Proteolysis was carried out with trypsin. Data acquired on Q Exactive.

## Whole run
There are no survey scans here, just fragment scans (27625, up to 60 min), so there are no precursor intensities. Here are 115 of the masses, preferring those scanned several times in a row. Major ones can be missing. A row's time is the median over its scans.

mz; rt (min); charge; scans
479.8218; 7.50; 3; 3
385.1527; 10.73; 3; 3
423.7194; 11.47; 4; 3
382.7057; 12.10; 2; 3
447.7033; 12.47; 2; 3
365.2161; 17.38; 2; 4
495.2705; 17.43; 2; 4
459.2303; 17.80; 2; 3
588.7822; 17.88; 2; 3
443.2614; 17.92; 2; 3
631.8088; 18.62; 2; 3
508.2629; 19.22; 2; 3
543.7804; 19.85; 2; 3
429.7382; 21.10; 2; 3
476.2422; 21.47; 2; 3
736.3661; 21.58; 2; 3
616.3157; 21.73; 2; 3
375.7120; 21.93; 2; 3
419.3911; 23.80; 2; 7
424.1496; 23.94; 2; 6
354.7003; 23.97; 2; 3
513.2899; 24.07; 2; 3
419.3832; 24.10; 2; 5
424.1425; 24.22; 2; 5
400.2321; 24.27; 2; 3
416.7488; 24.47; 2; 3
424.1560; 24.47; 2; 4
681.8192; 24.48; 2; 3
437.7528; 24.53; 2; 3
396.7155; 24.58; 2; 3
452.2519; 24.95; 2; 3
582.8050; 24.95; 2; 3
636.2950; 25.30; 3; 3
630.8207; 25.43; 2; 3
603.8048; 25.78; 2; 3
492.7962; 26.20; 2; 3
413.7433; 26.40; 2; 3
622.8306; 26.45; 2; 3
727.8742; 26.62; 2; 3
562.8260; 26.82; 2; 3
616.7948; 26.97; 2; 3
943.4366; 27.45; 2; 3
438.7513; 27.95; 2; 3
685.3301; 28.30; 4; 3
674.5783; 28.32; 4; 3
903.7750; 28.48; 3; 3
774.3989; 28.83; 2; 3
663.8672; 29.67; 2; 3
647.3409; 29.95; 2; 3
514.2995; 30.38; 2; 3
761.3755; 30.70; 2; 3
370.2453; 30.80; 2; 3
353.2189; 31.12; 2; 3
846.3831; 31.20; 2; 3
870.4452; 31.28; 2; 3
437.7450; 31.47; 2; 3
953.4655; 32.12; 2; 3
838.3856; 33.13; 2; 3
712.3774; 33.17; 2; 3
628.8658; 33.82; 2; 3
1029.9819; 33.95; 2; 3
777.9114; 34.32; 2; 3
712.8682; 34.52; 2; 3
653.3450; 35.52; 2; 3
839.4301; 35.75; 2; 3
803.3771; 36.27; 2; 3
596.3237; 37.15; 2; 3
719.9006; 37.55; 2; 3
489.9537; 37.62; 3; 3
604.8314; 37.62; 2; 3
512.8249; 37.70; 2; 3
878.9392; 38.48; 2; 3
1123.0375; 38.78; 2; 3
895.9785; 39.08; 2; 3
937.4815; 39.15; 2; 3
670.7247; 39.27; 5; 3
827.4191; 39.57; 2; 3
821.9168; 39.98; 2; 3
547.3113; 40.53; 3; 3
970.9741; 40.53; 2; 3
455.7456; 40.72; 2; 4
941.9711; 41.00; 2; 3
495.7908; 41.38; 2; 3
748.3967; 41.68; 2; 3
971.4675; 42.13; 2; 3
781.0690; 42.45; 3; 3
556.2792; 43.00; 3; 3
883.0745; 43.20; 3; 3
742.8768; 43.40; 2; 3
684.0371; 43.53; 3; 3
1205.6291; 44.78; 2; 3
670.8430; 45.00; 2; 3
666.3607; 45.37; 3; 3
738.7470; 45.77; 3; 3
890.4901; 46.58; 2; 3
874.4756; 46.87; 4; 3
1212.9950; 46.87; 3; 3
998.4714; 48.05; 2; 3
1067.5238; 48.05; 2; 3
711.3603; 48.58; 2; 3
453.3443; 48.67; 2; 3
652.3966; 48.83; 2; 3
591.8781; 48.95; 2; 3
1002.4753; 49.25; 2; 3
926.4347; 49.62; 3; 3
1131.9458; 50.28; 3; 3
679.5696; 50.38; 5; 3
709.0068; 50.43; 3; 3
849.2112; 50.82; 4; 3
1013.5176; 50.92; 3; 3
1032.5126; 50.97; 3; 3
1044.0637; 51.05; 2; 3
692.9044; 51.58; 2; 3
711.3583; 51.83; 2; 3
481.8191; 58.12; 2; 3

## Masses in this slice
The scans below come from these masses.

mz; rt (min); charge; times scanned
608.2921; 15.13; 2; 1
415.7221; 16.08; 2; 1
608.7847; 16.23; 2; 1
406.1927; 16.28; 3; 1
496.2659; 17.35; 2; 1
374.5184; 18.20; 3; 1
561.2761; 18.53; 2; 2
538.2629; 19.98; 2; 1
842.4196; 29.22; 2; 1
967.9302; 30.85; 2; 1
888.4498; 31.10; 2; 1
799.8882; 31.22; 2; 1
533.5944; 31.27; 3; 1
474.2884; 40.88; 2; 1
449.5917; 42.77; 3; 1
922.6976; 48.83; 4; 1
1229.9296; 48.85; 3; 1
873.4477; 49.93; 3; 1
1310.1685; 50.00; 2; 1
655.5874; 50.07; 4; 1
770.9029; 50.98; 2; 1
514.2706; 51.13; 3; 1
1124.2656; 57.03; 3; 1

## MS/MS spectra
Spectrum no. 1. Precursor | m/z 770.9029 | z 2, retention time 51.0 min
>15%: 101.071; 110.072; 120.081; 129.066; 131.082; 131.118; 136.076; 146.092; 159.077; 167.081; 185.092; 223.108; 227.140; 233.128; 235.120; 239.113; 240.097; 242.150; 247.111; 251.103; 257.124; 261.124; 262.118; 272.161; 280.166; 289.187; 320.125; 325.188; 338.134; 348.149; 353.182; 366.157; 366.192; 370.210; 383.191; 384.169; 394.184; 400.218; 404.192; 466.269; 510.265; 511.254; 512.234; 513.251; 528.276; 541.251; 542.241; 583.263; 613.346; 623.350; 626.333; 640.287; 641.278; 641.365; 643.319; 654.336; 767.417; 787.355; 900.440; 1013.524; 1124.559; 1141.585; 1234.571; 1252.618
Fragment assignments:
mz,ion
247.111,y(2)
384.169,y(3)
512.234,y(4)
583.263,y(5)
640.287,y(6)
787.355,y(7)
394.184,y(7)(2+)
900.440,y(8)
1013.524,y(9)
1141.585,y(10)
159.077,b(2)
272.161,b(3)
400.218,b(4)
528.276,b(5)
641.365,b(6)
366.157,y(3)-H2O
1124.559,y(10)-NH3
1252.618,y(11)-NH3
383.191,b(4)-NH3
510.265,b(5)-H2O
511.254,b(5)-NH3
623.350,b(6)-H2O
131.082,a(2)
129.066,internal-GA
235.120,internal-HP
242.150,internal-IQ
257.124,internal-QQ
370.210,internal-IQQ
404.192,internal-FGAQ
101.071,imm. Q
110.072,imm. H
120.081,imm. F
Leading candidate: SAIQQLLFGAQHPM
Chance of being right: 99%
Could also be: n/a

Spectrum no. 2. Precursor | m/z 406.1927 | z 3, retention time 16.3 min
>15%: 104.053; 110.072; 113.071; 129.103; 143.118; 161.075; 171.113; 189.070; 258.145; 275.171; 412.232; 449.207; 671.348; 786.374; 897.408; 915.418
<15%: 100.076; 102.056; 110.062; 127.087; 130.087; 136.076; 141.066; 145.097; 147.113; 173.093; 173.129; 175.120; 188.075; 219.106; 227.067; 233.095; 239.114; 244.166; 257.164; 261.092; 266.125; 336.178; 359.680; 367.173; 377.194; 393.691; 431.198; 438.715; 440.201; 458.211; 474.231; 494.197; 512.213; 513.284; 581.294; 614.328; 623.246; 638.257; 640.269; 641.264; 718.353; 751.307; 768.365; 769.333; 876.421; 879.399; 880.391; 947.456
Fragment assignments:
mz,ion
147.113,y(1)
275.171,y(2)
412.232,y(3)
513.284,y(4)
614.328,y(5)
671.348,y(6)
336.178,y(6)(2+)
786.374,y(7)
393.691,y(7)(2+)
915.418,y(8)
458.211,y(8)(2+)
171.113,b(2)
431.198,b(4)
129.103,y(1)-H2O
130.087,y(1)-NH3
258.145,y(2)-NH3
768.365,y(7)-H2O
897.408,y(8)-H2O
449.207,y(8)-H2O(2+)
143.118,a(2)
161.075,internal-GM-CO
189.070,internal-GM
233.095,internal-ME-CO
239.114,internal-TH
261.092,internal-ME
266.125,internal-HQ
367.173,internal-THQ
102.056,imm. E
104.053,imm. M
110.072,imm. H
Leading candidate: LGMEN(+0.98)GTTHQK
Chance of being right: 80%
Could also be: IGMEN(+0.98)GTTHQK, 20%

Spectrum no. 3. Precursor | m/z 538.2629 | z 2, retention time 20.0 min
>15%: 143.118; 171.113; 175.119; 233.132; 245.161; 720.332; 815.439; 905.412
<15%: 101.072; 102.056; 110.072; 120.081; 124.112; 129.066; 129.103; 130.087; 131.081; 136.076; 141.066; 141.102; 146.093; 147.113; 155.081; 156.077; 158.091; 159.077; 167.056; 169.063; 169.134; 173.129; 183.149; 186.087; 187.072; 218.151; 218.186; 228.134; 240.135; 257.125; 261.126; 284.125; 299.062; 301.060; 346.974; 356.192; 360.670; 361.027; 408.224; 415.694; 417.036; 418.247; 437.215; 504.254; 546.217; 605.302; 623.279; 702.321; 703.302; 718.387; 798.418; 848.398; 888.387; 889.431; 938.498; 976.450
Fragment assignments:
mz,ion
175.119,y(1)
437.215,y(3)
623.279,y(5)
720.332,y(6)
360.670,y(6)(2+)
848.398,y(7)
905.412,y(8)
976.450,y(9)
171.113,b(2)
228.134,b(3)
356.192,b(4)
158.091,y(1)-NH3
702.321,y(6)-H2O
703.302,y(6)-NH3
415.694,y(7)-H2O(2+)
888.387,y(8)-NH3
143.118,a(2)
129.066,internal-AG
155.081,internal-PG
159.077,internal-GE-CO
186.087,internal-GQ
187.072,internal-GE
257.125,internal-AGQ
284.125,internal-PGE
546.217,internal-PGEFD
101.072,imm. Q
102.056,imm. E
120.081,imm. F
Leading candidate: VAGQPGEFDR
Chance of being right: 99%
Could also be: n/a
Looks chimeric with: M(+15.99)LPITSQNR (2+, m/z 538.28): b(2) 261.126, y(4) 504.254, y(5) 605.302, y(6) 718.387, y(7) 815.439

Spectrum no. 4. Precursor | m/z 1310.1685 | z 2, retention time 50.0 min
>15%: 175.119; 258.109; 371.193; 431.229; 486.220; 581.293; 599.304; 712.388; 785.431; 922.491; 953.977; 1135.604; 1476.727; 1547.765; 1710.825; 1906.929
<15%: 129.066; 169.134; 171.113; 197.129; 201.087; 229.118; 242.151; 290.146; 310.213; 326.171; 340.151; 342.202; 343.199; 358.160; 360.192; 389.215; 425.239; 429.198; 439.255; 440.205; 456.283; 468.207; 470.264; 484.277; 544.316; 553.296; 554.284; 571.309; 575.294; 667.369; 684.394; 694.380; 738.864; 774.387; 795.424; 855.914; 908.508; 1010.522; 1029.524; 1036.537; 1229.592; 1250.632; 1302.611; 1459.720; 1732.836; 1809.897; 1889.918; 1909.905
Fragment assignments:
mz,ion
175.119,y(1)
290.146,y(2)
389.215,y(3)
575.294,y(4)
785.431,y(6)
922.491,y(7)
1036.537,y(8)
1135.604,y(9)
1250.632,y(10)
1476.727,y(12)
738.864,y(12)(2+)
1547.765,y(13)
774.387,y(13)(2+)
1710.825,y(14)
855.914,y(14)(2+)
1809.897,y(15)
1906.929,y(16)
953.977,y(16)(2+)
1010.522,y(17)(2+)
171.113,b(2)
242.151,b(3)
371.193,b(4)
484.277,b(5)
599.304,b(6)
712.388,b(7)
908.508,b(9)
1889.918,y(16)-NH3
581.293,b(6)-H2O
694.380,b(7)-H2O
343.199,a(4)
456.283,a(5)
571.309,a(6)
684.394,a(7)
129.066,internal-GA
169.134,internal-PV-CO
197.129,internal-PV
201.087,internal-AE
229.118,internal-LD
258.109,internal-GAE
310.213,internal-LPV
326.171,internal-DLP
340.151,internal-ELD-H2O
342.202,internal-LDL
358.160,internal-ELD
360.192,internal-PVY
425.239,internal-DLPV
429.198,internal-AELD
431.229,internal-PVYA
439.255,internal-LDLP
Leading candidate: LGAELDLPVYAPEDVNHPLWVDR selected as M+1
Chance of being right: 99%
Could also be: n/a

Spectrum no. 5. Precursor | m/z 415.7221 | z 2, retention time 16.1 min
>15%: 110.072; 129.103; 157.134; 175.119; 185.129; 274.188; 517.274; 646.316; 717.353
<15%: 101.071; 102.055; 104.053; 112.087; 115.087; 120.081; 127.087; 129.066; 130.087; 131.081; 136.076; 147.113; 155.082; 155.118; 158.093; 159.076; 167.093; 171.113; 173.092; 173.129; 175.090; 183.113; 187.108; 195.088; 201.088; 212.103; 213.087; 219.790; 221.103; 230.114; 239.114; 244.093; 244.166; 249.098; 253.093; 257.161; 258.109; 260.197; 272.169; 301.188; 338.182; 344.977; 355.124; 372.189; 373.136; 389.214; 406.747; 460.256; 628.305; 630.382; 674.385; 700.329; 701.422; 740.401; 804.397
Fragment assignments:
mz,ion
175.119,y(1)
274.188,y(2)
389.214,y(3)
460.256,y(4)
517.274,y(5)
646.316,y(6)
717.353,y(7)
185.129,b(2)
158.093,y(1)-NH3
257.161,y(2)-NH3
372.189,y(3)-NH3
628.305,y(6)-H2O
700.329,y(7)-NH3
157.134,a(2)
101.071,internal-GA-CO
129.066,internal-GA
173.092,internal-AE-CO
201.088,internal-AE
244.093,internal-GAD
258.109,internal-AEG
373.136,internal-EGAD
102.055,imm. E
112.087,imm. R-NH3
Leading candidate: IAEGADVR
Chance of being right: 99%
Could also be: n/a

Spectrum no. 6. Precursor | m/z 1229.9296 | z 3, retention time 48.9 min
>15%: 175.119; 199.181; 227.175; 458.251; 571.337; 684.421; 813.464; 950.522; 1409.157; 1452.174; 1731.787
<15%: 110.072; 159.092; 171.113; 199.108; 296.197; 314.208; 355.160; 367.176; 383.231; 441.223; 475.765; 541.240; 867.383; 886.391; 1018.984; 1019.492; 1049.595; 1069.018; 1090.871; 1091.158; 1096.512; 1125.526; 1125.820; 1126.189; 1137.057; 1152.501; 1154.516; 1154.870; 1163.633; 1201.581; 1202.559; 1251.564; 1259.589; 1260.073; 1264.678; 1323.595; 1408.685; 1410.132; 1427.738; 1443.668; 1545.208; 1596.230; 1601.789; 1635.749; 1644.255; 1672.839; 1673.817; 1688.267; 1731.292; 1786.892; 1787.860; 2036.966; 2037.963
Fragment assignments:
mz,ion
175.119,y(1)
458.251,y(3)
571.337,y(4)
684.421,y(5)
813.464,y(6)
950.522,y(7)
475.765,y(7)(2+)
1049.595,y(8)
1163.633,y(9)
1264.678,y(10)
1427.738,y(11)
1601.789,y(12)
1672.839,y(13)
1786.892,y(14)
2036.966,y(16)
1018.984,y(16)(2+)
1137.057,y(18)(2+)
1201.581,y(19)(2+)
1323.595,y(21)(2+)
1452.174,y(24)(2+)
1545.208,y(25)(2+)
1644.255,y(27)(2+)
1125.526,y(28)(3+)
1731.292,y(29)(2+)
1787.860,y(30)(2+)
227.175,b(2)
314.208,b(3)
441.223,y(3)-NH3
1443.668,y(24)-NH3(2+)
1635.749,y(27)-NH3(2+)
296.197,b(3)-H2O
383.231,b(4)-H2O
199.181,a(2)
171.113,internal-GL
199.108,internal-PT
110.072,imm. H
159.092,imm. W
1019.492,y(16)(2+) isotope
1731.787,y(29)(2+) isotope
2037.963,y(16) isotope
Leading candidate: IISSPTWSGLEDEHVSYNAC(+71.04)YTNVHELIPWR
Chance of being right: 99%
Could also be: n/a

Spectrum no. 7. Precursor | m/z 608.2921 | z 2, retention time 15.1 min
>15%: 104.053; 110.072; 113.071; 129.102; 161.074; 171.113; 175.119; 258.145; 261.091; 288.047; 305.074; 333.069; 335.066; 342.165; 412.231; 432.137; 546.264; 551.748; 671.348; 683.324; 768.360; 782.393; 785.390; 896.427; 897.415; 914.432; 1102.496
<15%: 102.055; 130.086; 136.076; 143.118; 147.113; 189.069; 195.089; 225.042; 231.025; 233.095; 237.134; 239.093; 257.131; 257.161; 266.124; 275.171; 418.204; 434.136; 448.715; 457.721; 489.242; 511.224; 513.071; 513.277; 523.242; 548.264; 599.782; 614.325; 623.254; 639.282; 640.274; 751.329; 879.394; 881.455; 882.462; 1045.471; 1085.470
Fragment assignments:
mz,ion
147.113,y(1)
275.171,y(2)
412.231,y(3)
513.277,y(4)
614.325,y(5)
671.348,y(6)
785.390,y(7)
914.432,y(8)
457.721,y(8)(2+)
1045.471,y(9)
523.242,y(9)(2+)
1102.496,y(10)
551.748,y(10)(2+)
171.113,b(2)
129.102,y(1)-H2O
130.086,y(1)-NH3
257.161,y(2)-H2O
258.145,y(2)-NH3
768.360,y(7)-NH3
896.427,y(8)-H2O
897.415,y(8)-NH3
448.715,y(8)-H2O(2+)
1085.470,y(10)-NH3
143.118,a(2)
599.782,p-NH3(2+)
161.074,internal-GM-CO
189.069,internal-GM
233.095,internal-ME-CO
261.091,internal-ME
266.124,internal-HQ
102.055,imm. E
104.053,imm. M
110.072,imm. H
Leading candidate: LGMENGTTHQK
Chance of being right: 85%
Could also be: IGMENGTTHQK, 15%

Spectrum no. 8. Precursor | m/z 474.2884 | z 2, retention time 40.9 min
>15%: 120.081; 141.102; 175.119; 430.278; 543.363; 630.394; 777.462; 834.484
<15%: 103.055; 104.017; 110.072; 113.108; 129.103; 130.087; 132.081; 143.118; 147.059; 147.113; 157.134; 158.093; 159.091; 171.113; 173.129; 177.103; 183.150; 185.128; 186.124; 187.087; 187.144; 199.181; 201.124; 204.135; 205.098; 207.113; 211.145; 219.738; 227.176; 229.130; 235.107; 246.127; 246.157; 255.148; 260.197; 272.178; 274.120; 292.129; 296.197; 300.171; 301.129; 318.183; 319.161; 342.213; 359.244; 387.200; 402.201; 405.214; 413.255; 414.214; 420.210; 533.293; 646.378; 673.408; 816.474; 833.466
Fragment assignments:
mz,ion
175.119,y(1)
246.157,y(2)
359.244,y(3)
430.278,y(4)
543.363,y(5)
630.394,y(6)
777.462,y(7)
834.484,y(8)
171.113,b(2)
318.183,b(3)
405.214,b(4)
158.093,y(1)-NH3
229.130,y(2)-NH3
342.213,y(3)-NH3
413.255,y(4)-NH3
816.474,y(8)-H2O
300.171,b(3)-H2O
387.200,b(4)-H2O
143.118,a(2)
157.134,internal-IA-CO
173.129,internal-SI-CO
177.103,internal-GF-CO
185.128,internal-IA
201.124,internal-SI
205.098,internal-GF
207.113,internal-FS-CO
235.107,internal-FS
274.120,internal-GFS-H2O
292.129,internal-GFS
120.081,imm. F
Leading candidate: LGFSIALAR
Chance of being right: 99%
Could also be: n/a

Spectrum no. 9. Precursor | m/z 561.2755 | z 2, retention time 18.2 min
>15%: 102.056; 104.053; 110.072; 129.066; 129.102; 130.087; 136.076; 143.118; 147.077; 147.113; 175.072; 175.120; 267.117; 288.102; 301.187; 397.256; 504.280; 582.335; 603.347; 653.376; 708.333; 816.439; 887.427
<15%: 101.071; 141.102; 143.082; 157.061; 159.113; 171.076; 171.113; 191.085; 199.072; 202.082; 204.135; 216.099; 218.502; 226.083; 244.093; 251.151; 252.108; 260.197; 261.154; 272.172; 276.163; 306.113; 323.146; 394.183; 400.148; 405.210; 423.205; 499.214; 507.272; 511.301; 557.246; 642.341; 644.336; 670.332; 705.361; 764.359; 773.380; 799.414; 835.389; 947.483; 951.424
Fragment assignments:
mz,ion
147.113,y(1)
260.197,y(2)
397.256,y(3)
511.301,y(4)
582.335,y(5)
653.376,y(6)
816.439,y(7)
947.483,y(8)
175.072,b(2)
306.113,b(3)
129.102,y(1)-H2O
130.087,y(1)-NH3
799.414,y(7)-NH3
157.061,b(2)-H2O
288.102,b(3)-H2O
147.077,a(2)
143.082,internal-AA
251.151,internal-HL
252.108,internal-NH
323.146,internal-ANH
394.183,internal-AANH
104.053,imm. M
110.072,imm. H
136.076,imm. Y
Leading candidate: SSMYAANHLK
Chance of being right: 99%
Could also be: n/a

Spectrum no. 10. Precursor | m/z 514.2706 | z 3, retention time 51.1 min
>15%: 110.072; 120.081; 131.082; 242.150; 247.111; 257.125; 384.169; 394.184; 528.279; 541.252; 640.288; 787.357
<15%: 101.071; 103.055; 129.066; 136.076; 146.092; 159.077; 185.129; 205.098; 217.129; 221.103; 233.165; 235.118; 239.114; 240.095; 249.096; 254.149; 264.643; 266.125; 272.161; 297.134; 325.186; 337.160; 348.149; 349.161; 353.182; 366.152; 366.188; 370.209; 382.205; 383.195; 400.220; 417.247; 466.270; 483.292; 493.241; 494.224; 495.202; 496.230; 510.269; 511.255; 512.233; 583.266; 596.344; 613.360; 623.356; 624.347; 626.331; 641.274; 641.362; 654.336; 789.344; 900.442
The same neutral mass as scan 1, at another charge and at about the same time. Recurring here: that scan's y(2), y(3), y(4), y(5), y(6), y(7), y(7)(2+) and y(8).
Fragment assignments:
mz,ion
247.111,y(2)
384.169,y(3)
512.233,y(4)
583.266,y(5)
640.288,y(6)
787.357,y(7)
394.184,y(7)(2+)
900.442,y(8)
159.077,b(2)
272.161,b(3)
400.220,b(4)
528.279,b(5)
641.362,b(6)
495.202,y(4)-NH3
254.149,b(3)-H2O
382.205,b(4)-H2O
383.195,b(4)-NH3
510.269,b(5)-H2O
511.255,b(5)-NH3
623.356,b(6)-H2O
131.082,a(2)
129.066,internal-GA
185.129,internal-AI
205.098,internal-FG
235.118,internal-HP
242.150,internal-IQ
257.125,internal-QQ
266.125,internal-QH
337.160,internal-AQH
370.209,internal-IQQ
483.292,internal-IQQL
101.071,imm. Q
110.072,imm. H
120.081,imm. F
Leading candidate: SAIQQLLFGAQHPM
Chance of being right: 99%
Could also be: n/a

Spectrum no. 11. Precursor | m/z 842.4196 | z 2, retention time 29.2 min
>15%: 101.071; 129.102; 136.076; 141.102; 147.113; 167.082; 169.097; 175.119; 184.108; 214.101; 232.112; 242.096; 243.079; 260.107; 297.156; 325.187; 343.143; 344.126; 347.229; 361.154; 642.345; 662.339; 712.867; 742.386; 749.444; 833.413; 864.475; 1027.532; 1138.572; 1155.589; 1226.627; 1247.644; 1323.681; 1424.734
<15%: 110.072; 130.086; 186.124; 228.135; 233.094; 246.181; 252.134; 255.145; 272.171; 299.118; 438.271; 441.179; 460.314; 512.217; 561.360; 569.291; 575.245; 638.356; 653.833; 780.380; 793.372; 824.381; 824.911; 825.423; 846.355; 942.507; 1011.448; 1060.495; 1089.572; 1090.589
Fragment assignments:
mz,ion
147.113,y(1)
246.181,y(2)
347.229,y(3)
460.314,y(4)
561.360,y(5)
749.444,y(7)
864.475,y(8)
1027.532,y(9)
1155.589,y(10)
1226.627,y(11)
1323.681,y(12)
662.339,y(12)(2+)
1424.734,y(13)
712.867,y(13)(2+)
260.107,b(2)
361.154,b(3)
129.102,y(1)-H2O
130.086,y(1)-NH3
1138.572,y(10)-NH3
569.291,y(10)-H2O(2+)
653.833,y(12)-NH3(2+)
242.096,b(2)-H2O
243.079,b(2)-NH3
343.143,b(3)-H2O
344.126,b(3)-NH3
441.179,b(4)-NH3
512.217,b(5)-NH3
101.071,a(1)
232.112,a(2)
833.413,p-H2O(2+)
141.102,internal-PA-CO
169.097,internal-PA
233.094,internal-MT
297.156,internal-PAQ
575.245,internal-PAQYD
136.076,imm. Y
Leading candidate: QMTPAQYDSTTLTVK
Chance of being right: 99%
Could also be: n/a

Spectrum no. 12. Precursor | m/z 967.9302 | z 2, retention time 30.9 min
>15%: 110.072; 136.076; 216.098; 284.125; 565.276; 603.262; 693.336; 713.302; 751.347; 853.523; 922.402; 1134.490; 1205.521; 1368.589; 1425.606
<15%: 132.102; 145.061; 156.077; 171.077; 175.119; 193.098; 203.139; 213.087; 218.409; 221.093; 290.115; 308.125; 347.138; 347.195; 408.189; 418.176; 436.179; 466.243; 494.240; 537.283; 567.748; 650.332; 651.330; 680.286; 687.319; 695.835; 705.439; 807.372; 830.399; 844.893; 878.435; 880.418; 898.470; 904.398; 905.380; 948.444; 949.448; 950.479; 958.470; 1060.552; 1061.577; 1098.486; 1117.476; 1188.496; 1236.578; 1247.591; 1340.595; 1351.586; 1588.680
Fragment assignments:
mz,ion
132.102,y(1)
203.139,y(2)
347.195,y(4)
494.240,b(4)
565.276,b(5)
693.336,b(6)
807.372,b(7)
922.402,b(8)
1134.490,b(10)
567.748,b(10)(2+)
1205.521,b(11)
603.262,b(11)(2+)
1368.589,b(12)
1425.606,b(13)
713.302,b(13)(2+)
1588.680,b(14)
904.398,b(8)-H2O
905.380,b(8)-NH3
1117.476,b(10)-NH3
1188.496,b(11)-NH3
466.243,a(4)
537.283,a(5)
1340.595,a(12)
145.061,internal-SG
193.098,internal-YG-CO
213.087,internal-DP
216.098,internal-SGA
221.093,internal-YG
284.125,internal-PDA
290.115,internal-GYS-H2O
308.125,internal-GYS
110.072,imm. H
136.076,imm. Y
Leading candidate: LENHAQNDPDAYGYSGAL
Chance of being right: 99%
Could also be: n/a

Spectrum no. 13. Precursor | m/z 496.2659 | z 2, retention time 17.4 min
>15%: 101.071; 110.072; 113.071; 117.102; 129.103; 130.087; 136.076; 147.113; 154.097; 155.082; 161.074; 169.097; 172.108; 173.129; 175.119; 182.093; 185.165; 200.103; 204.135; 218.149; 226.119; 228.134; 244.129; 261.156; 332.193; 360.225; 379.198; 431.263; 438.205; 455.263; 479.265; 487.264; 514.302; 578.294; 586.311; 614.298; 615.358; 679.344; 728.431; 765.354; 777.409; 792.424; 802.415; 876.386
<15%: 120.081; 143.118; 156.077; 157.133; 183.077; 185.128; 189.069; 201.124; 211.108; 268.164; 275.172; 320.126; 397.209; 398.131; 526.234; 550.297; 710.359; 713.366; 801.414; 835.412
Fragment assignments:
mz,ion
147.113,y(1)
261.156,y(2)
360.225,y(3)
431.263,y(4)
578.294,y(5)
679.344,y(6)
792.424,y(7)
200.103,b(2)
129.103,y(1)-H2O
130.087,y(1)-NH3
244.129,y(2)-NH3
514.302,y(5)-CH4SO
728.431,y(7)-CH4SO
182.093,b(2)-H2O
183.077,b(2)-NH3
397.209,b(4)-NH3
614.298,b(6)-H2O
713.366,b(7)-H2O
101.071,a(1)
172.108,a(2)
487.264,p-H2O(2+)
320.126,internal-TM(+15.99)A
Leading candidate: QALTM(+15.99)AVNK
Chance of being right: 99%
Could also be: n/a
Looks chimeric with: VQGNDFGAGK (2+, m/z 496.74): y(2) 204.135, b(2) 228.134, y(3) 275.172, y(4) 332.193, y(5) 479.265, y(8) 765.354

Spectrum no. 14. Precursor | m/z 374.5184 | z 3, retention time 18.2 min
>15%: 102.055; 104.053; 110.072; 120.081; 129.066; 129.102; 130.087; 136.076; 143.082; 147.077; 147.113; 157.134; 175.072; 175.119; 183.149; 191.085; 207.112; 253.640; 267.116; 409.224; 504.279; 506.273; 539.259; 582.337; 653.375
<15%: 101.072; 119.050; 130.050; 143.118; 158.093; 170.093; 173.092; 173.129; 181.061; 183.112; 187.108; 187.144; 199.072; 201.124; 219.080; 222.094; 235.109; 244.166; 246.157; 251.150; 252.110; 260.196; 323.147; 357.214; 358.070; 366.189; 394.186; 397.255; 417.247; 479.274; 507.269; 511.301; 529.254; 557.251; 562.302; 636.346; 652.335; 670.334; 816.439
The same neutral mass as scan 9, in a different charge state and at about the same time. Shared peaks include that scan's b(2), y(1), y(2), y(3), y(4), y(5), y(6) and y(7).
Fragment assignments:
mz,ion
147.113,y(1)
260.196,y(2)
397.255,y(3)
511.301,y(4)
582.337,y(5)
653.375,y(6)
816.439,y(7)
175.072,b(2)
129.102,y(1)-H2O
130.087,y(1)-NH3
636.346,y(6)-NH3
147.077,a(2)
323.147,internal-ANH
394.186,internal-AANH
104.053,imm. M
110.072,imm. H
136.076,imm. Y
Leading candidate: SSMYAANHLK
Chance of being right: 99%
Could also be: n/a

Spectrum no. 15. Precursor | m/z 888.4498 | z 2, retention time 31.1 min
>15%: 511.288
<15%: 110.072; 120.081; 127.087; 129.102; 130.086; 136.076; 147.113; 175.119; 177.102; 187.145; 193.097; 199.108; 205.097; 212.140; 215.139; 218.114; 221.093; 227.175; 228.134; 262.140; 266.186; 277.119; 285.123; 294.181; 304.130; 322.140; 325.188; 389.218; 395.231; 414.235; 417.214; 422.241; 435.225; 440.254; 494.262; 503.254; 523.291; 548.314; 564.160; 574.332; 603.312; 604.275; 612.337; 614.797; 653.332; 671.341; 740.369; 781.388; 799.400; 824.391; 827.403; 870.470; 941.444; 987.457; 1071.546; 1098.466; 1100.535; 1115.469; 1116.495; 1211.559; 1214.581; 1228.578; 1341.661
Fragment assignments:
mz,ion
147.113,y(1)
262.140,y(2)
603.312,y(5)
740.369,y(6)
827.403,y(7)
941.444,y(8)
1228.578,y(10)
614.797,y(10)(2+)
1341.661,y(11)
671.341,y(11)(2+)
221.093,b(2)
322.140,b(3)
435.225,b(4)
548.314,b(5)
129.102,y(1)-H2O
130.086,y(1)-NH3
1098.466,y(9)-NH3
1211.559,y(10)-NH3
304.130,b(3)-H2O
417.214,b(4)-H2O
193.097,a(2)
110.072,imm. H
136.076,imm. Y
Leading candidate: GYTLILC(+71.04)NSHNNLDK
Chance of being right: 90%
Could also be: n/a

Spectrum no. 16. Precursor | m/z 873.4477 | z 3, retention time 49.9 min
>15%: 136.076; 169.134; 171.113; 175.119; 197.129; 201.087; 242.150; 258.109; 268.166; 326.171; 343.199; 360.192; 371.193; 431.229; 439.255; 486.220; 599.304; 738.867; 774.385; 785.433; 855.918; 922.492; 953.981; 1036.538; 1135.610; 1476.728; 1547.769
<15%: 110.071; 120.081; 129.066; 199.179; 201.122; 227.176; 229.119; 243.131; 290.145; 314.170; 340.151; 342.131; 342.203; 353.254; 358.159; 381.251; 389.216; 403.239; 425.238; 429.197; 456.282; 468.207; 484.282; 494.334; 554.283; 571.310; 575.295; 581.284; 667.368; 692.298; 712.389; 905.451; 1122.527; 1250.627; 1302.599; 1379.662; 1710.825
Fragment assignments:
mz,ion
175.119,y(1)
290.145,y(2)
389.216,y(3)
575.295,y(4)
785.433,y(6)
922.492,y(7)
1036.538,y(8)
1135.610,y(9)
1250.627,y(10)
1379.662,y(11)
1476.728,y(12)
738.867,y(12)(2+)
1547.769,y(13)
774.385,y(13)(2+)
1710.825,y(14)
855.918,y(14)(2+)
905.451,y(15)(2+)
953.981,y(16)(2+)
171.113,b(2)
242.150,b(3)
371.193,b(4)
484.282,b(5)
599.304,b(6)
712.389,b(7)
343.199,a(4)
456.282,a(5)
571.310,a(6)
129.066,internal-GA
169.134,internal-PV-CO
197.129,internal-PV
201.087,internal-AE
201.122,internal-LD-CO
229.119,internal-LD
258.109,internal-GAE
314.170,internal-AEL
326.171,internal-DLP
340.151,internal-ELD-H2O
342.131,internal-PED
342.203,internal-LDL
358.159,internal-ELD
360.192,internal-PVY
425.238,internal-DLPV
429.197,internal-AELD
431.229,internal-PVYA
439.255,internal-LDLP
692.298,internal-PEDVNH
110.071,imm. H
136.076,imm. Y
Leading candidate: LGAELDLPVYAPEDVNHPLWVDR
Chance of being right: 99%
Could also be: n/a

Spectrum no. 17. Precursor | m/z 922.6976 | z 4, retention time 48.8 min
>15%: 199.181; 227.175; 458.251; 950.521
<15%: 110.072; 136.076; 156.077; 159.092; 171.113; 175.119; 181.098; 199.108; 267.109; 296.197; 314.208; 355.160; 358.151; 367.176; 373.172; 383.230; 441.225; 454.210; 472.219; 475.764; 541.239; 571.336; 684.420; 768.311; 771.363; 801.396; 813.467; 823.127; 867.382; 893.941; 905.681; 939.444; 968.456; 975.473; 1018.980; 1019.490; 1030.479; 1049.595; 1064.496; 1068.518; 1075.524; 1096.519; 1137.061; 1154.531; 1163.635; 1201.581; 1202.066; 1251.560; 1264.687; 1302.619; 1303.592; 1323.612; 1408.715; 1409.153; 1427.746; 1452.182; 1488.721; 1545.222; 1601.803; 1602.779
The same neutral mass as scan 6, in a different charge state and at about the same time. The peaks in common include scan 6's y(11), y(12), y(16)(2+), y(18)(2+), y(19)(2+), y(21)(2+), y(24)(2+) and y(25)(2+).
Fragment assignments:
mz,ion
175.119,y(1)
458.251,y(3)
571.336,y(4)
684.420,y(5)
813.467,y(6)
950.521,y(7)
475.764,y(7)(2+)
1049.595,y(8)
1163.635,y(9)
1264.687,y(10)
1427.746,y(11)
1601.803,y(12)
801.396,y(12)(2+)
893.941,y(14)(2+)
975.473,y(15)(2+)
1018.980,y(16)(2+)
1068.518,y(17)(2+)
1137.061,y(18)(2+)
1201.581,y(19)(2+)
1323.612,y(21)(2+)
939.444,y(23)(3+)
1452.182,y(24)(2+)
968.456,y(24)(3+)
1545.222,y(25)(2+)
1030.479,y(25)(3+)
1096.519,y(27)(3+)
1154.531,y(29)(3+)
227.175,b(2)
314.208,b(3)
441.225,y(3)-NH3
296.197,b(3)-H2O
383.230,b(4)-H2O
199.181,a(2)
171.113,internal-GL
181.098,internal-PT-H2O
199.108,internal-PT
267.109,internal-EH
373.172,internal-SSPT
472.219,internal-SPTW
110.072,imm. H
136.076,imm. Y
159.092,imm. W
1019.490,y(16)(2+) isotope
Leading candidate: IISSPTWSGLEDEHVSYNAC(+71.04)YTNVHELIPWR
Chance of being right: 99%
Could also be: n/a

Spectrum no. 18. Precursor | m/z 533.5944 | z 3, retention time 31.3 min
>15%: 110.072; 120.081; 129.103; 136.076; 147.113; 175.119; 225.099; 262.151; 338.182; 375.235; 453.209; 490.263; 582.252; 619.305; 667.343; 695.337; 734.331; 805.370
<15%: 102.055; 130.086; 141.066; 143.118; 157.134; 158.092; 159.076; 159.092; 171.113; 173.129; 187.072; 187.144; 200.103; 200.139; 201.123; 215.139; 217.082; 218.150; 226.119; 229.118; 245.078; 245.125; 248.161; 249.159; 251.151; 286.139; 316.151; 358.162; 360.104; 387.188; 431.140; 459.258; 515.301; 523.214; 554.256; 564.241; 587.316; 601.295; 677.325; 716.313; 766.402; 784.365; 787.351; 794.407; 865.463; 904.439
Fragment assignments:
mz,ion
175.119,y(1)
262.151,y(2)
375.235,y(3)
490.263,y(4)
619.305,y(5)
734.331,y(6)
805.370,y(7)
904.439,y(8)
225.099,b(2)
338.182,b(3)
453.209,b(4)
582.252,b(5)
695.337,b(6)
794.407,b(7)
158.092,y(1)-NH3
245.125,y(2)-NH3
601.295,y(5)-H2O
787.351,y(7)-H2O
564.241,b(5)-H2O
677.325,b(6)-H2O
554.256,a(5)
667.343,a(6)
143.118,internal-VA-CO
159.076,internal-AD-CO
171.113,internal-VA
173.129,internal-LS-CO
187.072,internal-AD
201.123,internal-LS
217.082,internal-DE-CO
229.118,internal-LD
245.078,internal-DE
251.151,internal-HL
286.139,internal-VAD
316.151,internal-DLS
358.162,internal-LDE
360.104,internal-DED
431.140,internal-ADED
102.055,imm. E
110.072,imm. H
Leading candidate: SHLDELVADEDLSR
Chance of being right: 99%
Could also be: n/a

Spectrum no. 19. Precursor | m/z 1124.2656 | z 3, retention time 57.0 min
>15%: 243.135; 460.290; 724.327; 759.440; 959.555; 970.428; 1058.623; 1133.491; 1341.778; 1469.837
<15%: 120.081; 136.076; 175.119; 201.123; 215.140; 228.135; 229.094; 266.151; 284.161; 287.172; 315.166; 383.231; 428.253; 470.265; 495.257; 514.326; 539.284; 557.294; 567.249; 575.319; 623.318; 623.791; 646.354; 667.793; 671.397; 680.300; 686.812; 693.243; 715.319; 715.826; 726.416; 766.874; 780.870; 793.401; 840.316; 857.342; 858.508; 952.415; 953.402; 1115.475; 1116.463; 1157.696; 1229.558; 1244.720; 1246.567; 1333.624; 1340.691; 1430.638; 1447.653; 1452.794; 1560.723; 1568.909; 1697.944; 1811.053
Fragment assignments:
mz,ion
175.119,y(1)
460.290,y(4)
575.319,y(5)
646.354,y(6)
759.440,y(7)
858.508,y(8)
959.555,y(9)
1058.623,y(10)
1157.696,y(11)
1244.720,y(12)
1341.778,y(13)
671.397,y(13)(2+)
1469.837,y(14)
1568.909,y(15)
1697.944,y(16)
1811.053,y(17)
857.342,b(7)
970.428,b(8)
1133.491,b(9)
567.249,b(9)(2+)
1246.567,b(10)
623.791,b(10)(2+)
1333.624,b(11)
1447.653,b(13)
724.327,b(13)(2+)
1560.723,b(14)
780.870,b(14)(2+)
315.166,y(6)-NH3(2+)
1452.794,y(14)-NH3
726.416,y(14)-H2O(2+)
693.243,b(6)-NH3
840.316,b(7)-NH3
952.415,b(8)-H2O
953.402,b(8)-NH3
1115.475,b(9)-H2O
1116.463,b(9)-NH3
1229.558,b(10)-NH3
686.812,b(12)-H2O(2+)
1430.638,b(13)-NH3
715.319,b(13)-H2O(2+)
715.826,b(13)-NH3(2+)
201.123,internal-LS
215.140,internal-LE-CO
228.135,internal-VQ
243.135,internal-LE
266.151,internal-PSV-H2O
284.161,internal-PSV
383.231,internal-PSVV
470.265,internal-LEVQ
120.081,imm. F
136.076,imm. Y
Leading candidate: QHGEEEFIYLSGGILEVQPSVVTVLADTAIR
Chance of being right: 90%
Could also be: n/a

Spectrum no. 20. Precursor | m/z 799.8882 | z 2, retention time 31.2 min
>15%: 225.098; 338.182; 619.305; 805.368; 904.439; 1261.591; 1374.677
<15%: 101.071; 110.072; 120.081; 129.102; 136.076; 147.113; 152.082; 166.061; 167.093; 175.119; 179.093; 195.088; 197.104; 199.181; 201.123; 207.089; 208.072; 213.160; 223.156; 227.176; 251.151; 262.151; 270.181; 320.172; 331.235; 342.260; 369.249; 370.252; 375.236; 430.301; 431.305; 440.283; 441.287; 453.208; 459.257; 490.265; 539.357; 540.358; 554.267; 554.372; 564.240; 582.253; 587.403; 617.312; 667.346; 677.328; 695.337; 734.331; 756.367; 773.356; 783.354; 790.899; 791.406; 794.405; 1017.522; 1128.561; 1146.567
Same neutral mass as scan 18, at another charge and at about the same time. The peaks in common include scan 18's y(1), y(2), y(3), y(4), y(5), y(6), y(7) and y(8).
Fragment assignments:
mz,ion
175.119,y(1)
262.151,y(2)
375.236,y(3)
490.265,y(4)
619.305,y(5)
734.331,y(6)
805.368,y(7)
904.439,y(8)
1017.522,y(9)
1146.567,y(10)
1261.591,y(11)
1374.677,y(12)
756.367,y(13)(2+)
225.098,b(2)
338.182,b(3)
453.208,b(4)
582.253,b(5)
695.337,b(6)
794.405,b(7)
1128.561,y(10)-H2O
207.089,b(2)-H2O
320.172,b(3)-H2O
564.240,b(5)-H2O
677.328,b(6)-H2O
197.104,a(2)
667.346,a(6)
201.123,internal-LS
213.160,internal-LV
223.156,internal-HL-CO
251.151,internal-HL
110.072,imm. H
Leading candidate: SHLDELVADEDLSR
Chance of being right: 99%
Could also be: n/a

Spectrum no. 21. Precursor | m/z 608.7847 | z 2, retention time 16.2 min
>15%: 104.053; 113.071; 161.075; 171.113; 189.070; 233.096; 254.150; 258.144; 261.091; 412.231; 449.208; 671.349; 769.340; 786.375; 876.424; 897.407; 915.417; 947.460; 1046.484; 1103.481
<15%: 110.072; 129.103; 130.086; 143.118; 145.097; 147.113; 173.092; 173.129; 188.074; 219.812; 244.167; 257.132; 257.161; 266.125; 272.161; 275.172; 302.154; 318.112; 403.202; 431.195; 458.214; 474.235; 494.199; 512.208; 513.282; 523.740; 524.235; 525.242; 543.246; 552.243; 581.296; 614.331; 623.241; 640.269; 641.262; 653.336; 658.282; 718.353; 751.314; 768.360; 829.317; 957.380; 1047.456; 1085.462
Against scan 7, this peptide measures about 0.99 Da heavier. The peaks in common include scan 7's b(2), y(1), y(2), y(3), y(4), y(5) and y(6). Shifted by that mass, divided by the ion's charge: that scan's y(7) to 786.375, y(8) to 915.417, y(8)(2+) to 458.214, y(10) to 1103.481, y(10)(2+) to 552.243.
Fragment assignments:
mz,ion
147.113,y(1)
275.172,y(2)
412.231,y(3)
513.282,y(4)
614.331,y(5)
671.349,y(6)
786.375,y(7)
915.417,y(8)
458.214,y(8)(2+)
1103.481,y(10)
552.243,y(10)(2+)
171.113,b(2)
302.154,b(3)
431.195,b(4)
129.103,y(1)-H2O
130.086,y(1)-NH3
257.161,y(2)-H2O
258.144,y(2)-NH3
653.336,y(6)-H2O
768.360,y(7)-H2O
897.407,y(8)-H2O
449.208,y(8)-H2O(2+)
1085.462,y(10)-H2O
143.118,a(2)
403.202,a(4)
161.075,internal-GM-CO
189.070,internal-GM
233.096,internal-ME-CO
261.091,internal-ME
266.125,internal-HQ
318.112,internal-GME
104.053,imm. M
110.072,imm. H
Leading candidate: LGMEN(+0.98)GTTHQK
Chance of being right: 80%
Could also be: IGMEN(+0.98)GTTHQK, 20%

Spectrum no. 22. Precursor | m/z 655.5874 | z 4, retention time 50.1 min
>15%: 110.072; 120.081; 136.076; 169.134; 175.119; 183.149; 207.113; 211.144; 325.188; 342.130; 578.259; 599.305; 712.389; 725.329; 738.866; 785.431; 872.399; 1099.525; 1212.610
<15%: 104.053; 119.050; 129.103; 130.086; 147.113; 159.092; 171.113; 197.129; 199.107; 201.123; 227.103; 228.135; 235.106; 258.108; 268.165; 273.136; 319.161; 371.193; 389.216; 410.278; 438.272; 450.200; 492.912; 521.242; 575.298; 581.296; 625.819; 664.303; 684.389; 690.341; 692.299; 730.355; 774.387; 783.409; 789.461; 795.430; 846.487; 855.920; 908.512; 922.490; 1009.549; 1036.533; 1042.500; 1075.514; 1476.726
Fragment assignments:
mz,ion
175.119,y(1)
389.216,y(3)
575.298,y(4)
785.431,y(6)
922.490,y(7)
1036.533,y(8)
625.819,y(10)(2+)
690.341,y(11)(2+)
1476.726,y(12)
738.866,y(12)(2+)
492.912,y(12)(3+)
774.387,y(13)(2+)
855.920,y(14)(2+)
171.113,b(2)
371.193,b(4)
599.305,b(6)
712.389,b(7)
908.512,b(9)
730.355,y(12)-NH3(2+)
581.296,b(6)-H2O
169.134,internal-PV-CO
183.149,internal-LP-CO
197.129,internal-PV
199.107,internal-PE-CO
207.113,internal-YA-CO
211.144,internal-LP
227.103,internal-PE
235.106,internal-YA
258.108,internal-GAE
342.130,internal-PED
692.299,internal-PEDVNH
110.072,imm. H
136.076,imm. Y
159.092,imm. W
Leading candidate: LGAELDLPVYAPEDVNHPLWVDR selected as M+1
Chance of being right: 99%
Could also be: n/a

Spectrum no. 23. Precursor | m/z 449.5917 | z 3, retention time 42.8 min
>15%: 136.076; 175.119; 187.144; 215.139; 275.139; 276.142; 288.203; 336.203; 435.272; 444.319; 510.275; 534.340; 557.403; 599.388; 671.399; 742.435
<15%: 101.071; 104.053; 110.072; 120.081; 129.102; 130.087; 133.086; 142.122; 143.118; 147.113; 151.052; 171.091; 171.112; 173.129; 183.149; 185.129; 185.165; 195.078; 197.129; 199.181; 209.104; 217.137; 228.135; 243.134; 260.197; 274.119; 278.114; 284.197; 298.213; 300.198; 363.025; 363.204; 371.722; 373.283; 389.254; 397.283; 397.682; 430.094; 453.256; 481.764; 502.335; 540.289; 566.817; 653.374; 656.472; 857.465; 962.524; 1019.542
Fragment assignments:
mz,ion
175.119,y(1)
288.203,y(2)
435.272,y(3)
534.340,y(4)
671.399,y(5)
336.203,y(5)(2+)
742.435,y(6)
371.722,y(6)(2+)
453.256,y(7)(2+)
962.524,y(8)
481.764,y(8)(2+)
1019.542,y(9)
510.275,y(9)(2+)
566.817,y(10)(2+)
215.139,b(2)
197.129,b(2)-H2O
187.144,a(2)
143.118,internal-LG-CO
171.112,internal-LG
209.104,internal-AH
228.135,internal-LGG
278.114,internal-GGY
284.197,internal-LLG
110.072,imm. H
120.081,imm. F
136.076,imm. Y
Leading candidate: TLLGGYAHVFLR
Chance of being right: 99%
Could also be: n/a

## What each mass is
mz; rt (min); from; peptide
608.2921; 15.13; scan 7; LGMENGTTHQK
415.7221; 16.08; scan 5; IAEGADVR
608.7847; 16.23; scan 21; LGMEN(+0.98)GTTHQK (I or L uncertain)
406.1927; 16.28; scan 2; LGMEN(+0.98)GTTHQK (I or L uncertain)
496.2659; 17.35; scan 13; QALTM(+15.99)AVNK
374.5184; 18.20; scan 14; SSMYAANHLK
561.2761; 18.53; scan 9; SSMYAANHLK
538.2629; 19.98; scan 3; VAGQPGEFDR
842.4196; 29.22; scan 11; QMTPAQYDSTTLTVK
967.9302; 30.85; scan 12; LENHAQNDPDAYGYSGAL
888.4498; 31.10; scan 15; GYTLILC(+71.04)NSHNNLDK
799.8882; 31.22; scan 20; SHLDELVADEDLSR
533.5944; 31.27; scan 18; SHLDELVADEDLSR
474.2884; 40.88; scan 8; LGFSIALAR
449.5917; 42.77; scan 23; TLLGGYAHVFLR
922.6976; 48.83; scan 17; IISSPTWSGLEDEHVSYNAC(+71.04)YTNVHELIPWR
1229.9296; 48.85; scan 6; IISSPTWSGLEDEHVSYNAC(+71.04)YTNVHELIPWR
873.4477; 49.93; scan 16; LGAELDLPVYAPEDVNHPLWVDR
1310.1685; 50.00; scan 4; LGAELDLPVYAPEDVNHPLWVDR selected as M+1
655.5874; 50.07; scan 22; LGAELDLPVYAPEDVNHPLWVDR selected as M+1
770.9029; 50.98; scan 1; SAIQQLLFGAQHPM
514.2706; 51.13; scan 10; SAIQQLLFGAQHPM
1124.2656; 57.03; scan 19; QHGEEEFIYLSGGILEVQPSVVTVLADTAIR